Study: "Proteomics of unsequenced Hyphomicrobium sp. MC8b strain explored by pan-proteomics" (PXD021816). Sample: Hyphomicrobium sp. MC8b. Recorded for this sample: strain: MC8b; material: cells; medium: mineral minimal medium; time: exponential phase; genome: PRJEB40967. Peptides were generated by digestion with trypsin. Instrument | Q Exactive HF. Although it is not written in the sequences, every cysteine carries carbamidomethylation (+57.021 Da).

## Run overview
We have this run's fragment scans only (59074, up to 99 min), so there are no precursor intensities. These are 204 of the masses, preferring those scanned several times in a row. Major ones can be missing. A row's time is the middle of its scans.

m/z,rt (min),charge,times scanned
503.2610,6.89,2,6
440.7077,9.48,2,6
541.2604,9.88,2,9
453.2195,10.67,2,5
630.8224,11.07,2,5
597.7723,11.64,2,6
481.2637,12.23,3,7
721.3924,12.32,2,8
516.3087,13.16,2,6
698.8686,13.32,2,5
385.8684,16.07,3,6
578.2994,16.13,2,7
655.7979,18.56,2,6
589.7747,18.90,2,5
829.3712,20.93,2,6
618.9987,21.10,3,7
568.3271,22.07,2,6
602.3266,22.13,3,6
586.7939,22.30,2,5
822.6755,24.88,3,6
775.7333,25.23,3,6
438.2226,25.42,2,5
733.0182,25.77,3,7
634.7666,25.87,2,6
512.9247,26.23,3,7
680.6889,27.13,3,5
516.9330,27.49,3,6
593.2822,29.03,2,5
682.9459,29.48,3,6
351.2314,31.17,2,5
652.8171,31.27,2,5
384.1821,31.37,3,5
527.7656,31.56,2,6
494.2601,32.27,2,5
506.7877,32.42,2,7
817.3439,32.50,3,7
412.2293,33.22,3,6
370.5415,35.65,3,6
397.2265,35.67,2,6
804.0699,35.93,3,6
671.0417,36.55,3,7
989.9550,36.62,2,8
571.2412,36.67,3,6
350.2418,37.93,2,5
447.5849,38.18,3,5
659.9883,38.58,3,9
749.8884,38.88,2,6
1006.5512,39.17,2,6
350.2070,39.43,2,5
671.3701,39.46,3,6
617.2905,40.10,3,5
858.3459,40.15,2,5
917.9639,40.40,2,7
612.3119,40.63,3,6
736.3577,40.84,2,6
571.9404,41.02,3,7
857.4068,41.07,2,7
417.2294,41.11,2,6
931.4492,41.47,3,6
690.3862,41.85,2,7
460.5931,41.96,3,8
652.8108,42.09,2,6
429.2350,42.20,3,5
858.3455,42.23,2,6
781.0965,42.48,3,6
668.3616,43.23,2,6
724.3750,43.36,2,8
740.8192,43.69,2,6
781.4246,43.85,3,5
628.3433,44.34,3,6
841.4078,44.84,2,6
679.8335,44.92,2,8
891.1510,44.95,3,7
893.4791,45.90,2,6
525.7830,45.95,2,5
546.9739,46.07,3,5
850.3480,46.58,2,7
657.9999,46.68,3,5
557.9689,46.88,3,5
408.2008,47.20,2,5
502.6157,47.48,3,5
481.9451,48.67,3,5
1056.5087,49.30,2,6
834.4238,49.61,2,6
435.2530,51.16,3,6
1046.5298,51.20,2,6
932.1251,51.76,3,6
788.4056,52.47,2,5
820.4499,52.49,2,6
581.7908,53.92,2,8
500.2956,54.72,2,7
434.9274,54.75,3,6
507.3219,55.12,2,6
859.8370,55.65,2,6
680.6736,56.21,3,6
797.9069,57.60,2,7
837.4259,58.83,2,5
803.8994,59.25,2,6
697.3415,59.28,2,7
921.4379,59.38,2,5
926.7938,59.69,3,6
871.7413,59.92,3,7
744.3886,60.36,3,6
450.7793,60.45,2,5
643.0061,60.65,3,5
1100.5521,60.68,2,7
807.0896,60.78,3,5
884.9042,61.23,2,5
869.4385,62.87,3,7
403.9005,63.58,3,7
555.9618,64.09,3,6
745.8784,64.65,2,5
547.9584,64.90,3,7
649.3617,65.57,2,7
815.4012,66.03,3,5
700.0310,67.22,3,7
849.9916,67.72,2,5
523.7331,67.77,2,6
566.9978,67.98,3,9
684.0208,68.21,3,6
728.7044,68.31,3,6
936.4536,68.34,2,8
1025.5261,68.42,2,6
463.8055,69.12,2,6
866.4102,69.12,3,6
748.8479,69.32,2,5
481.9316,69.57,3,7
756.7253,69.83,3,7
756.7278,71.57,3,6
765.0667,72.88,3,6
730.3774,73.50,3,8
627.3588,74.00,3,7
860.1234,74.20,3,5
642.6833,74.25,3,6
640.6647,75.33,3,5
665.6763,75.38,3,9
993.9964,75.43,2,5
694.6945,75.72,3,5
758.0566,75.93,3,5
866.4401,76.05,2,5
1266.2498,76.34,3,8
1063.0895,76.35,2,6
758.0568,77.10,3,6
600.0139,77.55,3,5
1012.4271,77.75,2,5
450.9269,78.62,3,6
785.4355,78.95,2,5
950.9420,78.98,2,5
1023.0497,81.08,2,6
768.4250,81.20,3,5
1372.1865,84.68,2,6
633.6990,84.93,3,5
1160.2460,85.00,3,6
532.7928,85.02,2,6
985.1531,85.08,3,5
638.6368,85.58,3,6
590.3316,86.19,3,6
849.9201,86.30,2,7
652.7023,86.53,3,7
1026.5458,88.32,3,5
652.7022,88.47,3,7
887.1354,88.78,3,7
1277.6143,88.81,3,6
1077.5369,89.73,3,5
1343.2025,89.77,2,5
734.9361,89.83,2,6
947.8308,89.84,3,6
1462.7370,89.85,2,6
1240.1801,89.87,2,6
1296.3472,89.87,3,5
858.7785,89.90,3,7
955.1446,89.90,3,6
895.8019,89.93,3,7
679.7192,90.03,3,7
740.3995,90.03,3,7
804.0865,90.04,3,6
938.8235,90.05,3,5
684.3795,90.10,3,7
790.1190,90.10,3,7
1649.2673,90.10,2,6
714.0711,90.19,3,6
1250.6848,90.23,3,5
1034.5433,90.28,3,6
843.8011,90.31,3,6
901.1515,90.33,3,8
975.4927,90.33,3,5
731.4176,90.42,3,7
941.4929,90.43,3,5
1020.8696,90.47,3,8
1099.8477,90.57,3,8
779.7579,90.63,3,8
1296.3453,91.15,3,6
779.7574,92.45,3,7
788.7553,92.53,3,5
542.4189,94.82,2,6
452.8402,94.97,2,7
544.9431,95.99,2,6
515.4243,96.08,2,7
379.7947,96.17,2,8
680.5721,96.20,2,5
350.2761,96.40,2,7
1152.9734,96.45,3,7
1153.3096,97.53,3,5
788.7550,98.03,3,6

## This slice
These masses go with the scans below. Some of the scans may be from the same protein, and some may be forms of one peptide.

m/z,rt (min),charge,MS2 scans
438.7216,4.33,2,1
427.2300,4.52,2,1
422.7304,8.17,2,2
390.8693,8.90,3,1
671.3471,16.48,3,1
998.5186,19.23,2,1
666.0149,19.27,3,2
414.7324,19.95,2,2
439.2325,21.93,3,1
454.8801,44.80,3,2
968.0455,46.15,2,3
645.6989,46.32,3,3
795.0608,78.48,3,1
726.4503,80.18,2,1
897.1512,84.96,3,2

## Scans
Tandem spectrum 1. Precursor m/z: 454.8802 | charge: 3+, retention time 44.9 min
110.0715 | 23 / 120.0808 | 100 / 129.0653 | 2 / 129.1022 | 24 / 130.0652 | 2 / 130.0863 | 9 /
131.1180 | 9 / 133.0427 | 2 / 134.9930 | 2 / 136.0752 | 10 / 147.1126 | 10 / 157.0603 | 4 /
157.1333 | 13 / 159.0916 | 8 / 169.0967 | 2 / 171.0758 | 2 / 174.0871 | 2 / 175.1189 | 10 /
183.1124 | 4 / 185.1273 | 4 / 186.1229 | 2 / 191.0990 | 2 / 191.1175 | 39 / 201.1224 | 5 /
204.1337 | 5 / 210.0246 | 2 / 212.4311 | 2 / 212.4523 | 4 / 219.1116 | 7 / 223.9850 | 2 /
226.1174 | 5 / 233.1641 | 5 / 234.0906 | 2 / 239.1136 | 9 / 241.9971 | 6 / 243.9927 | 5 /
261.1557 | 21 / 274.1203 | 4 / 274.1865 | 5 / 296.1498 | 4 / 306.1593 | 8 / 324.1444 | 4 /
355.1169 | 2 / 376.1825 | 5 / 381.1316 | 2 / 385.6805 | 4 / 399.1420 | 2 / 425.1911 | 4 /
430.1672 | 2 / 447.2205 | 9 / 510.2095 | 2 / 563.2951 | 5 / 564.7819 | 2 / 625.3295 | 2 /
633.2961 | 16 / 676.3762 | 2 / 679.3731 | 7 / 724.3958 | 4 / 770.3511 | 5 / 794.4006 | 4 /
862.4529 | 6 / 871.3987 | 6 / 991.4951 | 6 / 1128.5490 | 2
Ion assignments: Imm-H at 110.0715 | Imm-F at 120.0808 | y1-H2O at 129.1022 | y1-NH3 at 130.0863 | Imm-C(cam) at 133.0427 | y1 at 147.1126 | Imm-W at 159.0916 | y2-H2O at 186.1229 | a2 at 191.1175 | y2 at 204.1337 | b2 at 219.1116 | internal TH at 239.1136 | y3 at 261.1557 | internal LC at 274.1203 | internal HW-CO at 296.1498 | internal HW at 324.1444 | y4 at 376.1825 | internal CTH-H2O at 381.1316 | y7^2 at 385.6805 | internal CTH at 399.1420 | internal THW at 425.1911 | internal WADG at 430.1672 | y5 at 447.2205 | internal HWAD at 510.2095 | y6 at 633.2961 | y7 at 770.3511 | y8 at 871.3987
Peptide: AFLCTHWADGGK - 99%
From: Formate--tetrahydrofolate ligase (fhs, A0A1I7NRS2, Hyphomicrobium facile)

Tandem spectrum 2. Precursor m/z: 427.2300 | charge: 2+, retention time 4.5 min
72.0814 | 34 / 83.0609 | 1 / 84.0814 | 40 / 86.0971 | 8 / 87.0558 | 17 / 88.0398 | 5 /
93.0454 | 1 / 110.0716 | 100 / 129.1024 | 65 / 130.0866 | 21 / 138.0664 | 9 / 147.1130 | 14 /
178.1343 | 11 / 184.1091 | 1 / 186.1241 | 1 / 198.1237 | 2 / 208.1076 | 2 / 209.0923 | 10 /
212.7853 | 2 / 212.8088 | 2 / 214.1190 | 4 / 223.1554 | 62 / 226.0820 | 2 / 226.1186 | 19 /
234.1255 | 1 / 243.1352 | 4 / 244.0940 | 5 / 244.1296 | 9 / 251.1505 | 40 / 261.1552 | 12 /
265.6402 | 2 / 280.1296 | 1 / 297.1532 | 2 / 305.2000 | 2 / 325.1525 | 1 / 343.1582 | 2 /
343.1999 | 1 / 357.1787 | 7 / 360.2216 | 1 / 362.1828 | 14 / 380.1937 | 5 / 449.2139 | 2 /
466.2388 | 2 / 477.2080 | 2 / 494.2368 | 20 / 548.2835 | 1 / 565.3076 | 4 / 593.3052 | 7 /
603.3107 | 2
Ion assignments: Imm-V at 72.0814 | Imm-K-NH3 at 84.0814 | Imm-L/I at 86.0971 | Imm-N at 87.0558 | Imm-H at 110.0716 | y1-H2O at 129.1024 | y1-NH3 at 130.0866 | y1 at 147.1130 | internal NV-CO at 186.1241 | internal NV at 214.1190 | a2 at 223.1554 | internal EN-H2O at 226.0820 | internal IE at 243.1352 | internal EN at 244.0940 | y2-NH3 at 244.1296 | b2 at 251.1505 | y2 at 261.1552 | b5^2 at 297.1532 | y3-NH3 at 343.1999 | internal IEN at 357.1787 | y3 at 360.2216 | b3-H2O at 362.1828 | b3 at 380.1937 | a4 at 466.2388 | b4-NH3 at 477.2080 | b4 at 494.2368 | a5 at 565.3076 | b5 at 593.3052 | y5 at 603.3107
Peptide: HIENVNK - 99%
From: Formate--tetrahydrofolate ligase (fhs, A0A1I7NRS2, Hyphomicrobium facile)

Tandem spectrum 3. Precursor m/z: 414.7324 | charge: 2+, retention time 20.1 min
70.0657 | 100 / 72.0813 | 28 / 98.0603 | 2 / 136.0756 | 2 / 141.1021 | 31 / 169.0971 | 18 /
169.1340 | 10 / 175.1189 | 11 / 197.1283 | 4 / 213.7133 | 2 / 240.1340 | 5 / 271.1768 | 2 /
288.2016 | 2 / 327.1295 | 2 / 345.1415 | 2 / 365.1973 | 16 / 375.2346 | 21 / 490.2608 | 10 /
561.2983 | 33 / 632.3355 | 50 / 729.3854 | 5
Ion assignments: Imm-P at 70.0657 | Imm-V at 72.0813 | internal PA-CO at 141.1021 | internal PA at 169.0971 | a2 at 169.1340 | y1 at 175.1189 | b2 at 197.1283 | internal PAA at 240.1340 | y2-NH3 at 271.1768 | y2 at 288.2016 | internal AADS at 345.1415 | y7^2 at 365.1973 | y3 at 375.2346 | y4 at 490.2608 | y5 at 561.2983 | y6 at 632.3355 | y7 at 729.3854
Peptide: VPAADSIR - 99%
From: Formate--tetrahydrofolate ligase (fhs, A0A1I7NRS2, Hyphomicrobium facile)

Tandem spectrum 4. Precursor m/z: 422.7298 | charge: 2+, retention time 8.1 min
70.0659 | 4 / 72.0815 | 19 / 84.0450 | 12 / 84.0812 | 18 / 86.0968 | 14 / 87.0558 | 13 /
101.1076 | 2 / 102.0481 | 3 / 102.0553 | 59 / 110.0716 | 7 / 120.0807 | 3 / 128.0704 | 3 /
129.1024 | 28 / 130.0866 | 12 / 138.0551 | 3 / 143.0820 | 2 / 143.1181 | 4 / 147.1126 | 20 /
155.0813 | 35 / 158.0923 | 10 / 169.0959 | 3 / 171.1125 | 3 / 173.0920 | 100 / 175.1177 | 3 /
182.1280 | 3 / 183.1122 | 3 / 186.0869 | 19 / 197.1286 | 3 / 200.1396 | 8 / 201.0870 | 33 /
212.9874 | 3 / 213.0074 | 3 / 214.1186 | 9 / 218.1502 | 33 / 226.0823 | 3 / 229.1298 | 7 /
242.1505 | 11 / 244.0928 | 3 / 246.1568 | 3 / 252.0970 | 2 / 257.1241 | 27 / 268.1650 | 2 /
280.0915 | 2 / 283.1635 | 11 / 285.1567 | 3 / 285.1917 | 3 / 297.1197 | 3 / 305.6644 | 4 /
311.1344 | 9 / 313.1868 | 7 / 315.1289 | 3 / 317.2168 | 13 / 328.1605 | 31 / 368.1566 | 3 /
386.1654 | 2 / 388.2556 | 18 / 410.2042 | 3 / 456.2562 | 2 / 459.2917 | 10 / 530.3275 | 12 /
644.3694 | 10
Ion assignments: Imm-V at 72.0815 | Imm-E-H2O at 84.0450 | Imm-K-NH3 at 84.0812 | Imm-N at 87.0558 | Imm-K at 101.1076 | Imm-E at 102.0553 | y1-H2O at 129.1024 | y1-NH3 at 130.0866 | internal AA at 143.0820 | internal AV-CO at 143.1181 | y1 at 147.1126 | internal NA-CO at 158.0923 | internal AV at 171.1125 | a2 at 173.0920 | internal NA at 186.0869 | y2-H2O at 200.1396 | b2 at 201.0870 | internal AAA at 214.1186 | y2 at 218.1502 | internal EN-H2O at 226.0823 | internal AAV at 242.1505 | internal EN at 244.0928 | internal NAA at 257.1241 | b3-H2O at 297.1197 | internal AAAV at 313.1868 | b3 at 315.1289 | y3 at 317.2168 | internal NAAA at 328.1605 | b4-H2O at 368.1566 | b4 at 386.1654 | y4 at 388.2556 | y5 at 459.2917 | y6 at 530.3275 | y7 at 644.3694
Peptide: AENAAAVAK - 99%
From: Formate--tetrahydrofolate ligase (fhs, A0A1I7NRS2, Hyphomicrobium facile)

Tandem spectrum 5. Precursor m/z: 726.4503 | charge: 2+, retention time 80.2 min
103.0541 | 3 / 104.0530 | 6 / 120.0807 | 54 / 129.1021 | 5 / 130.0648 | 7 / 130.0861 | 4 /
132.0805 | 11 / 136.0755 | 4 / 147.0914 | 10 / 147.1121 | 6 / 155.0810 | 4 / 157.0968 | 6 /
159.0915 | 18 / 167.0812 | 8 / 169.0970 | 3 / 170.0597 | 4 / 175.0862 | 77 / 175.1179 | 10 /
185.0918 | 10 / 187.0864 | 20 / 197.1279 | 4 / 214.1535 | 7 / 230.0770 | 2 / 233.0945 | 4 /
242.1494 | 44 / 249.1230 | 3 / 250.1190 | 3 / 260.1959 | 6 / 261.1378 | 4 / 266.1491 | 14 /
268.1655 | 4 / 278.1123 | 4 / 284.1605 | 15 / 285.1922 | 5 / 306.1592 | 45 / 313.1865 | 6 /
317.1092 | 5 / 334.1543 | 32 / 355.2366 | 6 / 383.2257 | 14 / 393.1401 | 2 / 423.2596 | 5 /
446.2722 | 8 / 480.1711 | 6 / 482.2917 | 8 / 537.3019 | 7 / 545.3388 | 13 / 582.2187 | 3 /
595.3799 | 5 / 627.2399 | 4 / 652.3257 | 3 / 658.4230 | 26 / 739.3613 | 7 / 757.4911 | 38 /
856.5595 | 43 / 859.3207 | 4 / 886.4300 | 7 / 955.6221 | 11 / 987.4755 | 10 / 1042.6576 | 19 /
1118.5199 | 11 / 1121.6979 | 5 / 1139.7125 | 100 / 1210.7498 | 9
Ion assignments: y1 at 175.1179 | a3 at 214.1535 | b3 at 242.1494 | internal PSV-H2O at 266.1491 | internal PSV at 284.1605 | a4 at 285.1922 | b4 at 313.1865 | internal PSVV at 383.2257 | y4 at 446.2722 | y5 at 545.3388 | internal PSVVVI at 595.3799 | y6 at 658.4230 | y7 at 757.4911 | y8 at 856.5595 | y9 at 955.6221 | y10 at 1042.6576 | y11-H2O at 1121.6979 | y11 at 1139.7125 | y12 at 1210.7498
Peptide: AGIAPSVVVIVATVR - 99%
From: Formate--tetrahydrofolate ligase (fhs, A0A1I7NRS2, Hyphomicrobium facile)
Likely co-fragmented peptide: FWMTFSDNYIK (2+), giving y1 at 147.1121 | y2 at 260.1959 | b2 at 334.1543 | y3 at 423.2596 | y4 at 537.3019 | y5 at 652.3257 | y6 at 739.3613 | y7 at 886.4300 | y8 at 987.4755 | y9 at 1118.5199

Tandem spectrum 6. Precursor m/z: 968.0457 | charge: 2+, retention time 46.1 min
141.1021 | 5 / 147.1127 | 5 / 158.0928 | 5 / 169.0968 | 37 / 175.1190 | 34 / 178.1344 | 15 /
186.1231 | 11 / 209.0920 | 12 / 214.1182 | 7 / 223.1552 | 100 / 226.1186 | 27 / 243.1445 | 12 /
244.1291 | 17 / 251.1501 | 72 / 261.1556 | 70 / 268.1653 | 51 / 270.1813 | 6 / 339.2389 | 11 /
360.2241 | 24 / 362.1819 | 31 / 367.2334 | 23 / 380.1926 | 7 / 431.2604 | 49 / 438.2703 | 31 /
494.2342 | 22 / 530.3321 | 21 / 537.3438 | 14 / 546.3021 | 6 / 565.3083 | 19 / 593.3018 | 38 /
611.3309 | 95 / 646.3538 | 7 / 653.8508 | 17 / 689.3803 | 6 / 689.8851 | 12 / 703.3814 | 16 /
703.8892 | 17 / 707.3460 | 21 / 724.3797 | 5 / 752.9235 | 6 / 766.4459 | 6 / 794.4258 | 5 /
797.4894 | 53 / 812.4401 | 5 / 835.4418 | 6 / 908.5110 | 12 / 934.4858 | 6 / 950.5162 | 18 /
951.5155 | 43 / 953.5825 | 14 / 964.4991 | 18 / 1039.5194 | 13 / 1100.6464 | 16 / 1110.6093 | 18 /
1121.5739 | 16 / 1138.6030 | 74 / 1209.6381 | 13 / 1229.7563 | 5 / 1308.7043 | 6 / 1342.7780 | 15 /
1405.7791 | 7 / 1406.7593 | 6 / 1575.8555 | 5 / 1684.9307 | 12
Relative to scan 2, the neutral mass is about 1081.63 Da heavier. Recurring here: that scan's b2, b3, b4, b5, y1, y2 and y3. Shifted by that mass: scan 2's y5 to 1684.9307 (y16 here).
Ion assignments: internal PA-CO at 141.1021 | y1 at 147.1127 | internal PA at 169.0968 | internal NV-CO at 186.1231 | internal NV at 214.1182 | a2 at 223.1552 | y2-H2O at 243.1445 | y2-NH3 at 244.1291 | b2 at 251.1501 | y2 at 261.1556 | internal VPA at 268.1653 | internal AVV at 270.1813 | y3 at 360.2241 | b3-H2O at 362.1819 | internal VPAV at 367.2334 | b3 at 380.1926 | y4 at 431.2604 | internal PAVVA at 438.2703 | b4 at 494.2342 | y5 at 530.3321 | a5 at 565.3083 | b5 at 593.3018 | b12^2 at 653.8508 | b13^2 at 703.3814 | b13^2+i at 703.8892 | b6 at 707.3460 | b14^2 at 752.9235 | y8 at 797.4894 | b7 at 835.4418 | y10 at 953.5825 | b8-H2O at 964.4991 | b9 at 1039.5194 | y11 at 1100.6464 | a10 at 1110.6093 | b10-NH3 at 1121.5739 | b10 at 1138.6030 | y13 at 1342.7780 | b13 at 1405.7791 | b15 at 1575.8555 | y16 at 1684.9307
Peptide: HIENVNKFGVPAVVAVNK - 99%
From: Formate--tetrahydrofolate ligase (fhs, A0A1I7NRS2, Hyphomicrobium facile)

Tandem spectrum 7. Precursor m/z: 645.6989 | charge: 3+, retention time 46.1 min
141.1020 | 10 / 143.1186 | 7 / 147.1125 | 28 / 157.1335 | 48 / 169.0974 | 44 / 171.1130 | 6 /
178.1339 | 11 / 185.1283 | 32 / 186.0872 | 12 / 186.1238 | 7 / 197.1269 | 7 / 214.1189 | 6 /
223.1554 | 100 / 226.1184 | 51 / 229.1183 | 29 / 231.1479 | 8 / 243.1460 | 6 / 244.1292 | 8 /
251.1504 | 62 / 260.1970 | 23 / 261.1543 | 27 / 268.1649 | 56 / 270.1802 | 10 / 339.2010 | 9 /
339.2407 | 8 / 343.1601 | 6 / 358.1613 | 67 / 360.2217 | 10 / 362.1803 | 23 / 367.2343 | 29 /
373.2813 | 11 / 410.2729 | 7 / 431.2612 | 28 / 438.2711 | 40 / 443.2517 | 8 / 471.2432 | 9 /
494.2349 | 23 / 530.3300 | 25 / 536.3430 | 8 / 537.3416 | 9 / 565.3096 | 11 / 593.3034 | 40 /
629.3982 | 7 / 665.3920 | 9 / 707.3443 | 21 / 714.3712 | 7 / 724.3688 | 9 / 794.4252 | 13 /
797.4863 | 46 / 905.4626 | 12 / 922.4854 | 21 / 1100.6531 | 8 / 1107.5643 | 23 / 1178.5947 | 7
Same neutral mass as scan 6, in a different charge state and at about the same time. The peaks in common include scan 6's b6, y1, y2, y3, y4, y5, y8 and y11.
Ion assignments: y1 at 147.1125 | a2 at 223.1554 | y2-H2O at 243.1460 | y2-NH3 at 244.1292 | b2 at 251.1504 | y2 at 261.1543 | internal VPA at 268.1649 | internal AVV at 270.1802 | internal ENV at 343.1601 | y3 at 360.2217 | b3-H2O at 362.1803 | internal VPAV at 367.2343 | y4 at 431.2612 | internal PAVVA at 438.2711 | b4 at 494.2349 | y5 at 530.3300 | internal PAVVAV at 537.3416 | a5 at 565.3096 | b5 at 593.3034 | y6 at 629.3982 | b6 at 707.3443 | y8 at 797.4863 | y11 at 1100.6531
Peptide: HIENVNKFGVPAVVAVNK - 99%
From: Formate--tetrahydrofolate ligase (fhs, A0A1I7NRS2, Hyphomicrobium facile)

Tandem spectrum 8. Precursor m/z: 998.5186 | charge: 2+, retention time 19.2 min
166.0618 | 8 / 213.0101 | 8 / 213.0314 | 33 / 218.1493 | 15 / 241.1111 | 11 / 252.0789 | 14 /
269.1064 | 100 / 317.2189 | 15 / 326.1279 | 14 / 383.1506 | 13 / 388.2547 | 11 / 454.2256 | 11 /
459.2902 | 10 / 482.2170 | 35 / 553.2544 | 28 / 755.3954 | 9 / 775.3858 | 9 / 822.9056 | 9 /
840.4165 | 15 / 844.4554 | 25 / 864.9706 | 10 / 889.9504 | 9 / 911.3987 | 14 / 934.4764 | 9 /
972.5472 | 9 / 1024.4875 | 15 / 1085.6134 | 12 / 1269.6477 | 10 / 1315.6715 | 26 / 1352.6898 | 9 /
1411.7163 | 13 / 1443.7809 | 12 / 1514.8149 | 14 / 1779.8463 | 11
Against scan 4, the neutral mass is about 1151.58 Da heavier. Recurring here: scan 4's y2, y3, y4 and y5.
Ion assignments: y2 at 218.1493 | a2 at 241.1111 | b2 at 269.1064 | y3 at 317.2189 | b3 at 326.1279 | b4 at 383.1506 | y4 at 388.2547 | a5 at 454.2256 | y5 at 459.2902 | b5 at 482.2170 | b6 at 553.2544 | y8-H2O at 755.3954 | b17^2 at 840.4165 | y9 at 844.4554 | b18^2 at 889.9504 | b9 at 911.3987 | y10 at 972.5472 | b10 at 1024.4875 | y13 at 1315.6715 | y14 at 1443.7809 | y15 at 1514.8149
Peptide: MHGGVAKDDLKAENAAAVAK - 99%
From: Formate--tetrahydrofolate ligase (fhs, A0A1I7NRS2, Hyphomicrobium facile)

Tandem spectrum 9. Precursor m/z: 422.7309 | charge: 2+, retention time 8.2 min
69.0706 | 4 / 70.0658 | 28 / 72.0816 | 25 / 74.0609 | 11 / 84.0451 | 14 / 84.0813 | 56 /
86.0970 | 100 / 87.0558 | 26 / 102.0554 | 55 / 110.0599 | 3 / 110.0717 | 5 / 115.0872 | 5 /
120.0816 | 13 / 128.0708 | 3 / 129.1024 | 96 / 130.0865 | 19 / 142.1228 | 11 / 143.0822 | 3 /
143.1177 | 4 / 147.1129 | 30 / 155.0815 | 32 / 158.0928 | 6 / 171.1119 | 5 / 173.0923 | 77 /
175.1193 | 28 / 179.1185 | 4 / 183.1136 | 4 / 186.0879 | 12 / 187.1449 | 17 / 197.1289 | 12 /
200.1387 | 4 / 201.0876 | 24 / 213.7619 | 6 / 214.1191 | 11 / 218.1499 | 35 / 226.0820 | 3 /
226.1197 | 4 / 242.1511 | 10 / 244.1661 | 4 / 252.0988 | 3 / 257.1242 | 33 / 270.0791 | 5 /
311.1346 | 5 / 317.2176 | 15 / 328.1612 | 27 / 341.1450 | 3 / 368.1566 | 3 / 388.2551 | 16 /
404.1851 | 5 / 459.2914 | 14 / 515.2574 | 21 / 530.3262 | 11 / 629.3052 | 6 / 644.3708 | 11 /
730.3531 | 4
The same precursor as scan 4 and at about the same time. Shared peaks include that scan's b2, y1, y2, y3, y4, y5, y6 and y7.
Ion assignments: Imm-V at 72.0816 | Imm-E-H2O at 84.0451 | Imm-K-NH3 at 84.0813 | Imm-N at 87.0558 | Imm-E at 102.0554 | y1-H2O at 129.1024 | y1-NH3 at 130.0865 | y1 at 147.1129 | a2 at 173.0923 | y2-H2O at 200.1387 | b2 at 201.0876 | internal AAA at 214.1191 | y2 at 218.1499 | internal AAV at 242.1511 | internal NAA at 257.1242 | y3 at 317.2176 | internal NAAA at 328.1612 | b4-H2O at 368.1566 | y4 at 388.2551 | y5 at 459.2914 | y6 at 530.3262 | y7 at 644.3708
Peptide: AENAAAVAK - 99%
From: Formate--tetrahydrofolate ligase (fhs, A0A1I7NRS2, Hyphomicrobium facile)

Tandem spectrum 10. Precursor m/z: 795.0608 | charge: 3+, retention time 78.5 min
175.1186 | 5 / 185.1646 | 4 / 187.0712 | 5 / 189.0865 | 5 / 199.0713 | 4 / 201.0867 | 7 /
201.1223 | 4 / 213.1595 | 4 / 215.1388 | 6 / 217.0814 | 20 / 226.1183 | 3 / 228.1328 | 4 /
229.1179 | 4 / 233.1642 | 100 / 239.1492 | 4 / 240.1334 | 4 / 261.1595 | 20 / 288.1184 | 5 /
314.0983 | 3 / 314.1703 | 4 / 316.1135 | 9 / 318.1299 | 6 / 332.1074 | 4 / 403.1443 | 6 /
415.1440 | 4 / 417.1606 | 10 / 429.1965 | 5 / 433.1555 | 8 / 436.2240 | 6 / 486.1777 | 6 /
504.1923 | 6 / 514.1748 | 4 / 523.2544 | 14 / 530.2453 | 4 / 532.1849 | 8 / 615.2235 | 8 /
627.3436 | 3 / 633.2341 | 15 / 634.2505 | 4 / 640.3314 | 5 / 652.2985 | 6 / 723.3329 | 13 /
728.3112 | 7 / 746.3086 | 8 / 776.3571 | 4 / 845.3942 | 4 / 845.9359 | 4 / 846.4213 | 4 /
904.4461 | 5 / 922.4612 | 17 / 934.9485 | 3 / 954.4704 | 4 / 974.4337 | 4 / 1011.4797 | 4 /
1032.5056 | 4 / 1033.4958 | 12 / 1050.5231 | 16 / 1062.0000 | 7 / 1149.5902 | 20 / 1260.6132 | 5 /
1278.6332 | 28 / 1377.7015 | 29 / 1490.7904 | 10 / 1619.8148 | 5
Ion assignments: none
Peptide: unassigned

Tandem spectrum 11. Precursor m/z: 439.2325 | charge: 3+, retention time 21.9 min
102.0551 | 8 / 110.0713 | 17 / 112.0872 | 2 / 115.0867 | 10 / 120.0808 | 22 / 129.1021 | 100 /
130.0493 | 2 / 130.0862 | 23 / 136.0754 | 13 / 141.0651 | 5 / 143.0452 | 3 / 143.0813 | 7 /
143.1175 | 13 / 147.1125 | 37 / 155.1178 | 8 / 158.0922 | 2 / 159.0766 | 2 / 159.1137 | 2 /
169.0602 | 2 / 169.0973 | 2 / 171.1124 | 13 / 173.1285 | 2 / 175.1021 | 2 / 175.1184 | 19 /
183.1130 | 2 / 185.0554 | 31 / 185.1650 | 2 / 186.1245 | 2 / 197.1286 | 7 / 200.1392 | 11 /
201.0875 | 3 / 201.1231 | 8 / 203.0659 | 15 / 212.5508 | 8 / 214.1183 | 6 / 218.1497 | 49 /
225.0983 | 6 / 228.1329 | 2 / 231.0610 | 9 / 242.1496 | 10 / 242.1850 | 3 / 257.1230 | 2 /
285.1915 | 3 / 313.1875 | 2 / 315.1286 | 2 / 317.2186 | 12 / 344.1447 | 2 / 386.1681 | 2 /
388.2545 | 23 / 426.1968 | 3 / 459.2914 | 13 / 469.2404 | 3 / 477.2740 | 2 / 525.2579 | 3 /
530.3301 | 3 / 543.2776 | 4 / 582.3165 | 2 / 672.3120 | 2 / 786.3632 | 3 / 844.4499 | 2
Relative to scan 9, the neutral mass is about 471.23 Da heavier. Recurring here: that scan's y1, y2, y3, y4, y5 and y6. Shifted by that mass: that scan's b2 to 672.3120 (b6 here).
Ion assignments: Imm-E at 102.0551 | y1-H2O at 129.1021 | y1-NH3 at 130.0862 | y1 at 147.1125 | y3^2 at 159.1137 | y2-H2O at 200.1392 | y2-NH3 at 201.1231 | a2 at 203.0659 | internal AAA at 214.1183 | y2 at 218.1497 | b2 at 231.0610 | internal AAV at 242.1496 | internal NAA at 257.1230 | internal AAAV at 313.1875 | internal AEN at 315.1286 | y3 at 317.2186 | b3 at 344.1447 | internal AENA at 386.1681 | y4 at 388.2545 | y5 at 459.2914 | y6 at 530.3301 | b5 at 543.2776 | b6 at 672.3120 | b7 at 786.3632 | y9 at 844.4499
Peptide: DDLKAENAAAVAK - 99%
From: Formate--tetrahydrofolate ligase (fhs, A0A1I7NRS2, Hyphomicrobium facile)

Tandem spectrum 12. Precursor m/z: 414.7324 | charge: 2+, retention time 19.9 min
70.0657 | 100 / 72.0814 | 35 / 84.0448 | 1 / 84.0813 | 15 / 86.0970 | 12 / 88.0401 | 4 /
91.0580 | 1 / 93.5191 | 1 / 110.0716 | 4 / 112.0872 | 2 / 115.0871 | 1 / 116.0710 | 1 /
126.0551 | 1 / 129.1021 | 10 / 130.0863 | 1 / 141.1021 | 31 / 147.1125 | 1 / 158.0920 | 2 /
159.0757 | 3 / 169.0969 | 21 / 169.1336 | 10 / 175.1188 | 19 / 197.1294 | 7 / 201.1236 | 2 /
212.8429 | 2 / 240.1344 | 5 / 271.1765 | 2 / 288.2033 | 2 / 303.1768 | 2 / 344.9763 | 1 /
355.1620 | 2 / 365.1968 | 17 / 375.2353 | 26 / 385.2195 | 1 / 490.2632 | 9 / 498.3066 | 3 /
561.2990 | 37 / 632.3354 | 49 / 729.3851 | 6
The same precursor as scan 3 and at about the same time. The peaks in common include that scan's y1, y2, y3, y4, y5, y6, y7 and y7^2.
Ion assignments: Imm-P at 70.0657 | Imm-V at 72.0814 | Imm-L/I at 86.0970 | Imm-D at 88.0401 | Imm-R-NH3 at 112.0872 | internal PA-CO at 141.1021 | y1-NH3 at 158.0920 | internal PA at 169.0969 | a2 at 169.1336 | y1 at 175.1188 | b2 at 197.1294 | internal SI at 201.1236 | internal PAA at 240.1344 | y2-NH3 at 271.1765 | y2 at 288.2033 | internal PAAD at 355.1620 | y7^2 at 365.1968 | y3 at 375.2353 | y4 at 490.2632 | y5 at 561.2990 | y6 at 632.3354 | y7 at 729.3851
Peptide: VPAADSIR - 99%
From: Formate--tetrahydrofolate ligase (fhs, A0A1I7NRS2, Hyphomicrobium facile)

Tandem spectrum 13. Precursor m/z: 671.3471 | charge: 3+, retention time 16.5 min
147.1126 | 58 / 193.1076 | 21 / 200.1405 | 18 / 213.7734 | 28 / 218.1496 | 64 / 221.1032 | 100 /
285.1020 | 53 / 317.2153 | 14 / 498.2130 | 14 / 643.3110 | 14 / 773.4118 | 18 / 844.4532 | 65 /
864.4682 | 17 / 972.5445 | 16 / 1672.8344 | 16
Compared with scan 8, the neutral mass is about 16.00 Da heavier. Recurring here: scan 8's y2, y3, y9 and y10. Moved by the same mass: scan 8's b2 to 285.1020, b5 to 498.2130.
Ion assignments: y1 at 147.1126 | y2-H2O at 200.1405 | y2 at 218.1496 | b2-CH4SO at 221.1032 | b2 at 285.1020 | y3 at 317.2153 | b5 at 498.2130 | y8 at 773.4118 | y9 at 844.4532 | y18^2 at 864.4682 | y10 at 972.5445
Peptide: M(ox)HGGVAKDDLKAENAAAVAK - 90%
From: Formate--tetrahydrofolate ligase (fhs, A0A1I7NRS2, Hyphomicrobium facile)

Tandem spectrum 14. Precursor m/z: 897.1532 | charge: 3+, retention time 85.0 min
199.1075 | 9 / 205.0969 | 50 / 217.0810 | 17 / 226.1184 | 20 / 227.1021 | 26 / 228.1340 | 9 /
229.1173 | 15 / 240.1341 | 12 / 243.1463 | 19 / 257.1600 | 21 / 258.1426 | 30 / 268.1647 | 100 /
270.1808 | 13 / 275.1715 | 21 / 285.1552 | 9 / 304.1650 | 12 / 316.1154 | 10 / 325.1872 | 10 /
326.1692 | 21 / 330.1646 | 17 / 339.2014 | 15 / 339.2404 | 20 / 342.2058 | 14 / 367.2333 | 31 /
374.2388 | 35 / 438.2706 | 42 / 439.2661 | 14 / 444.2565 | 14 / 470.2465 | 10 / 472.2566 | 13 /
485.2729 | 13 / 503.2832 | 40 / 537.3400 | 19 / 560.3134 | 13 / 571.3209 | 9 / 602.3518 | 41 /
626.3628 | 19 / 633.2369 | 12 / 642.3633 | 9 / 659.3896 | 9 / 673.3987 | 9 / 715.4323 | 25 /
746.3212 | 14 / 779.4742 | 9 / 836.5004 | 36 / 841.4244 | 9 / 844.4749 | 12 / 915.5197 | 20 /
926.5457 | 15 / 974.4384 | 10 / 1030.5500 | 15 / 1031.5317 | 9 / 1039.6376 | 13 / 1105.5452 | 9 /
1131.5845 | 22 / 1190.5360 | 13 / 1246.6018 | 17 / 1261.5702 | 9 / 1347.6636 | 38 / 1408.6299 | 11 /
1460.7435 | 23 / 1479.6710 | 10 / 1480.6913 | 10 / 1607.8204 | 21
Ion assignments: none
Peptide: not identified

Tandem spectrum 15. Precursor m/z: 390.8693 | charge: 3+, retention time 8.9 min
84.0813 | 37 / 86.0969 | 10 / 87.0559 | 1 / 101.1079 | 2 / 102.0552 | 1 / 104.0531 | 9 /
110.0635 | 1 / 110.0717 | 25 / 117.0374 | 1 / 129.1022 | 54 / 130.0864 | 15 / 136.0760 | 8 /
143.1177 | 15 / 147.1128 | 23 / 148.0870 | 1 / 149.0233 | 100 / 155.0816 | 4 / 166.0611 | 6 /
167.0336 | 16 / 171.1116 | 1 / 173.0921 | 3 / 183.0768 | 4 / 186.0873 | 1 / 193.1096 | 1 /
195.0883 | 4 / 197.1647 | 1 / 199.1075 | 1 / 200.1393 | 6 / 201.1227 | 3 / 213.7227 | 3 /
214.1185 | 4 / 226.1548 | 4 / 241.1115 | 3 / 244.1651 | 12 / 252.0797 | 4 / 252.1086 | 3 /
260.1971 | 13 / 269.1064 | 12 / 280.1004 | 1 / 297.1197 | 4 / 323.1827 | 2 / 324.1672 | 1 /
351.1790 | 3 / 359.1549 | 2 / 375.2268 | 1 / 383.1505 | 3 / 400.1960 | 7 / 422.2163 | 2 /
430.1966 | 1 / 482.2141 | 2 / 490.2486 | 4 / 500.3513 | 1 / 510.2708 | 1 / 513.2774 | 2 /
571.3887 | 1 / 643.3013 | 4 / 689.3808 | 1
Against scan 8, the neutral mass is about 825.44 Da lighter. Recurring here: that scan's b2, b4 and b5. Moved by the same mass: that scan's y10 to 147.1128 (y1 here), y15 to 689.3808 (y6 here).
Ion assignments: Imm-K-NH3 at 84.0813 | Imm-L/I at 86.0969 | Imm-K at 101.1079 | Imm-M at 104.0531 | Imm-H at 110.0717 | y1-H2O at 129.1022 | y1-NH3 at 130.0864 | y1 at 147.1128 | internal GGV at 214.1185 | a2 at 241.1115 | internal HGG at 252.1086 | y2 at 260.1971 | b2 at 269.1064 | internal HGGV at 351.1790 | internal KDD at 359.1549 | y3 at 375.2268 | b4 at 383.1505 | b5 at 482.2141 | y4 at 490.2486 | y6 at 689.3808
Peptide: MHGGVAKDDLK - 99%
From: Formate--tetrahydrofolate ligase (fhs, A0A1I7NRS2, Hyphomicrobium facile)

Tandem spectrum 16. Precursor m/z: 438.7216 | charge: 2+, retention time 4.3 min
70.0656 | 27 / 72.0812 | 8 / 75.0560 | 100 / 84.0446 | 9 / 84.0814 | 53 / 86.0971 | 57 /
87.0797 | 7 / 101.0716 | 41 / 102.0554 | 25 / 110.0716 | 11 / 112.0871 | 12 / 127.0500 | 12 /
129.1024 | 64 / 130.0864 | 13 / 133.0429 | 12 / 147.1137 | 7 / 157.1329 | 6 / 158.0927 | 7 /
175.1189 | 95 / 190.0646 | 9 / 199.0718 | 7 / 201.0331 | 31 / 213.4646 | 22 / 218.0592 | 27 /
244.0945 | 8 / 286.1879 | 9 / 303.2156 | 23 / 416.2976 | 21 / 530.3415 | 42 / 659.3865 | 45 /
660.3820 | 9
Ion assignments: Imm-E-H2O at 84.0446 | Imm-K-NH3 at 84.0814 | Imm-L/I at 86.0971 | Imm-E at 102.0554 | Imm-R-NH3 at 112.0871 | Imm-C(cam) at 133.0429 | y1-NH3 at 158.0927 | y1 at 175.1189 | a2 at 190.0646 | b2 at 218.0592 | internal EN at 244.0945 | y2-NH3 at 286.1879 | y2 at 303.2156 | y3 at 416.2976 | y4 at 530.3415 | y5 at 659.3865
Peptide: GCENLKR - 99%
From: Formate--tetrahydrofolate ligase (fhs, A0A1I7NRS2, Hyphomicrobium facile)

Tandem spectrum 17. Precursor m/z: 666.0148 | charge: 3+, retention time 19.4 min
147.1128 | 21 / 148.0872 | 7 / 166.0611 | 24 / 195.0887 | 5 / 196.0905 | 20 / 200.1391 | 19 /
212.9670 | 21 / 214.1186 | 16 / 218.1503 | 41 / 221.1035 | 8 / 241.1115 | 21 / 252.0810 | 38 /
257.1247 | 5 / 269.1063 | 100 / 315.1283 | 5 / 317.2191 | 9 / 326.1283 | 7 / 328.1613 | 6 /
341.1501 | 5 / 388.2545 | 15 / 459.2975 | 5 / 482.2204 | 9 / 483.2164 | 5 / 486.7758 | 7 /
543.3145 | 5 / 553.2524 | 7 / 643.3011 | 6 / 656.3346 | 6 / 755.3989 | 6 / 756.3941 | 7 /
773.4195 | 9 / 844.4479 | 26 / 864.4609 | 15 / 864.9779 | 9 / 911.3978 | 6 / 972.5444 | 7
Same neutral mass as scan 8, in a different charge state and at about the same time. Recurring here: that scan's b6, b9, y2, y3, y4, y5, y9 and y10.
Ion assignments: y1 at 147.1128 | internal HG at 195.0887 | y2-H2O at 200.1391 | internal GGV at 214.1186 | y2 at 218.1503 | a2 at 241.1115 | internal NAA at 257.1247 | b2 at 269.1063 | internal AEN at 315.1283 | y3 at 317.2191 | b3 at 326.1283 | internal NAAA at 328.1613 | y4 at 388.2545 | y5 at 459.2975 | b5 at 482.2204 | y10^2 at 486.7758 | y11^2 at 543.3145 | b6 at 553.2524 | y8-H2O at 755.3989 | y8-NH3 at 756.3941 | y8 at 773.4195 | y9 at 844.4479 | y18^2 at 864.4609 | b9 at 911.3978 | y10 at 972.5444
Peptide: MHGGVAKDDLKAENAAAVAK - 99%
From: Formate--tetrahydrofolate ligase (fhs, A0A1I7NRS2, Hyphomicrobium facile)

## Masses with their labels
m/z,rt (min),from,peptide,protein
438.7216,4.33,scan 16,GCENLKR,fhs
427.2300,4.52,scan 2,HIENVNK,fhs
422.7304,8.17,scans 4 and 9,AENAAAVAK,fhs
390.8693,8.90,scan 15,MHGGVAKDDLK,fhs
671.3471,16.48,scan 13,M(ox)HGGVAKDDLKAENAAAVAK,fhs
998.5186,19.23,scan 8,MHGGVAKDDLKAENAAAVAK,fhs
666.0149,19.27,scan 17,MHGGVAKDDLKAENAAAVAK,fhs
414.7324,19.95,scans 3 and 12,VPAADSIR,fhs
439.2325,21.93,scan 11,DDLKAENAAAVAK,fhs
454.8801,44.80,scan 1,AFLCTHWADGGK,fhs
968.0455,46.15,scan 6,HIENVNKFGVPAVVAVNK,fhs
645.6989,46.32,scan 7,HIENVNKFGVPAVVAVNK,fhs
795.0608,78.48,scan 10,not assigned,-
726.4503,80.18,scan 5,AGIAPSVVVIVATVR,fhs
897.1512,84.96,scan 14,not assigned,-

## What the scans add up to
- Scans 1, 2, 3, 4, 5, 6, 7, 8, 9, 11, 12, 13, 15, 16 and 17: 10 peptides of Formate--tetrahydrofolate ligase (fhs, A0A1I7NRS2, Hyphomicrobium facile). These scans cover residues 320-334, 338-382, 405-416 and 540-547 of its 558 residues.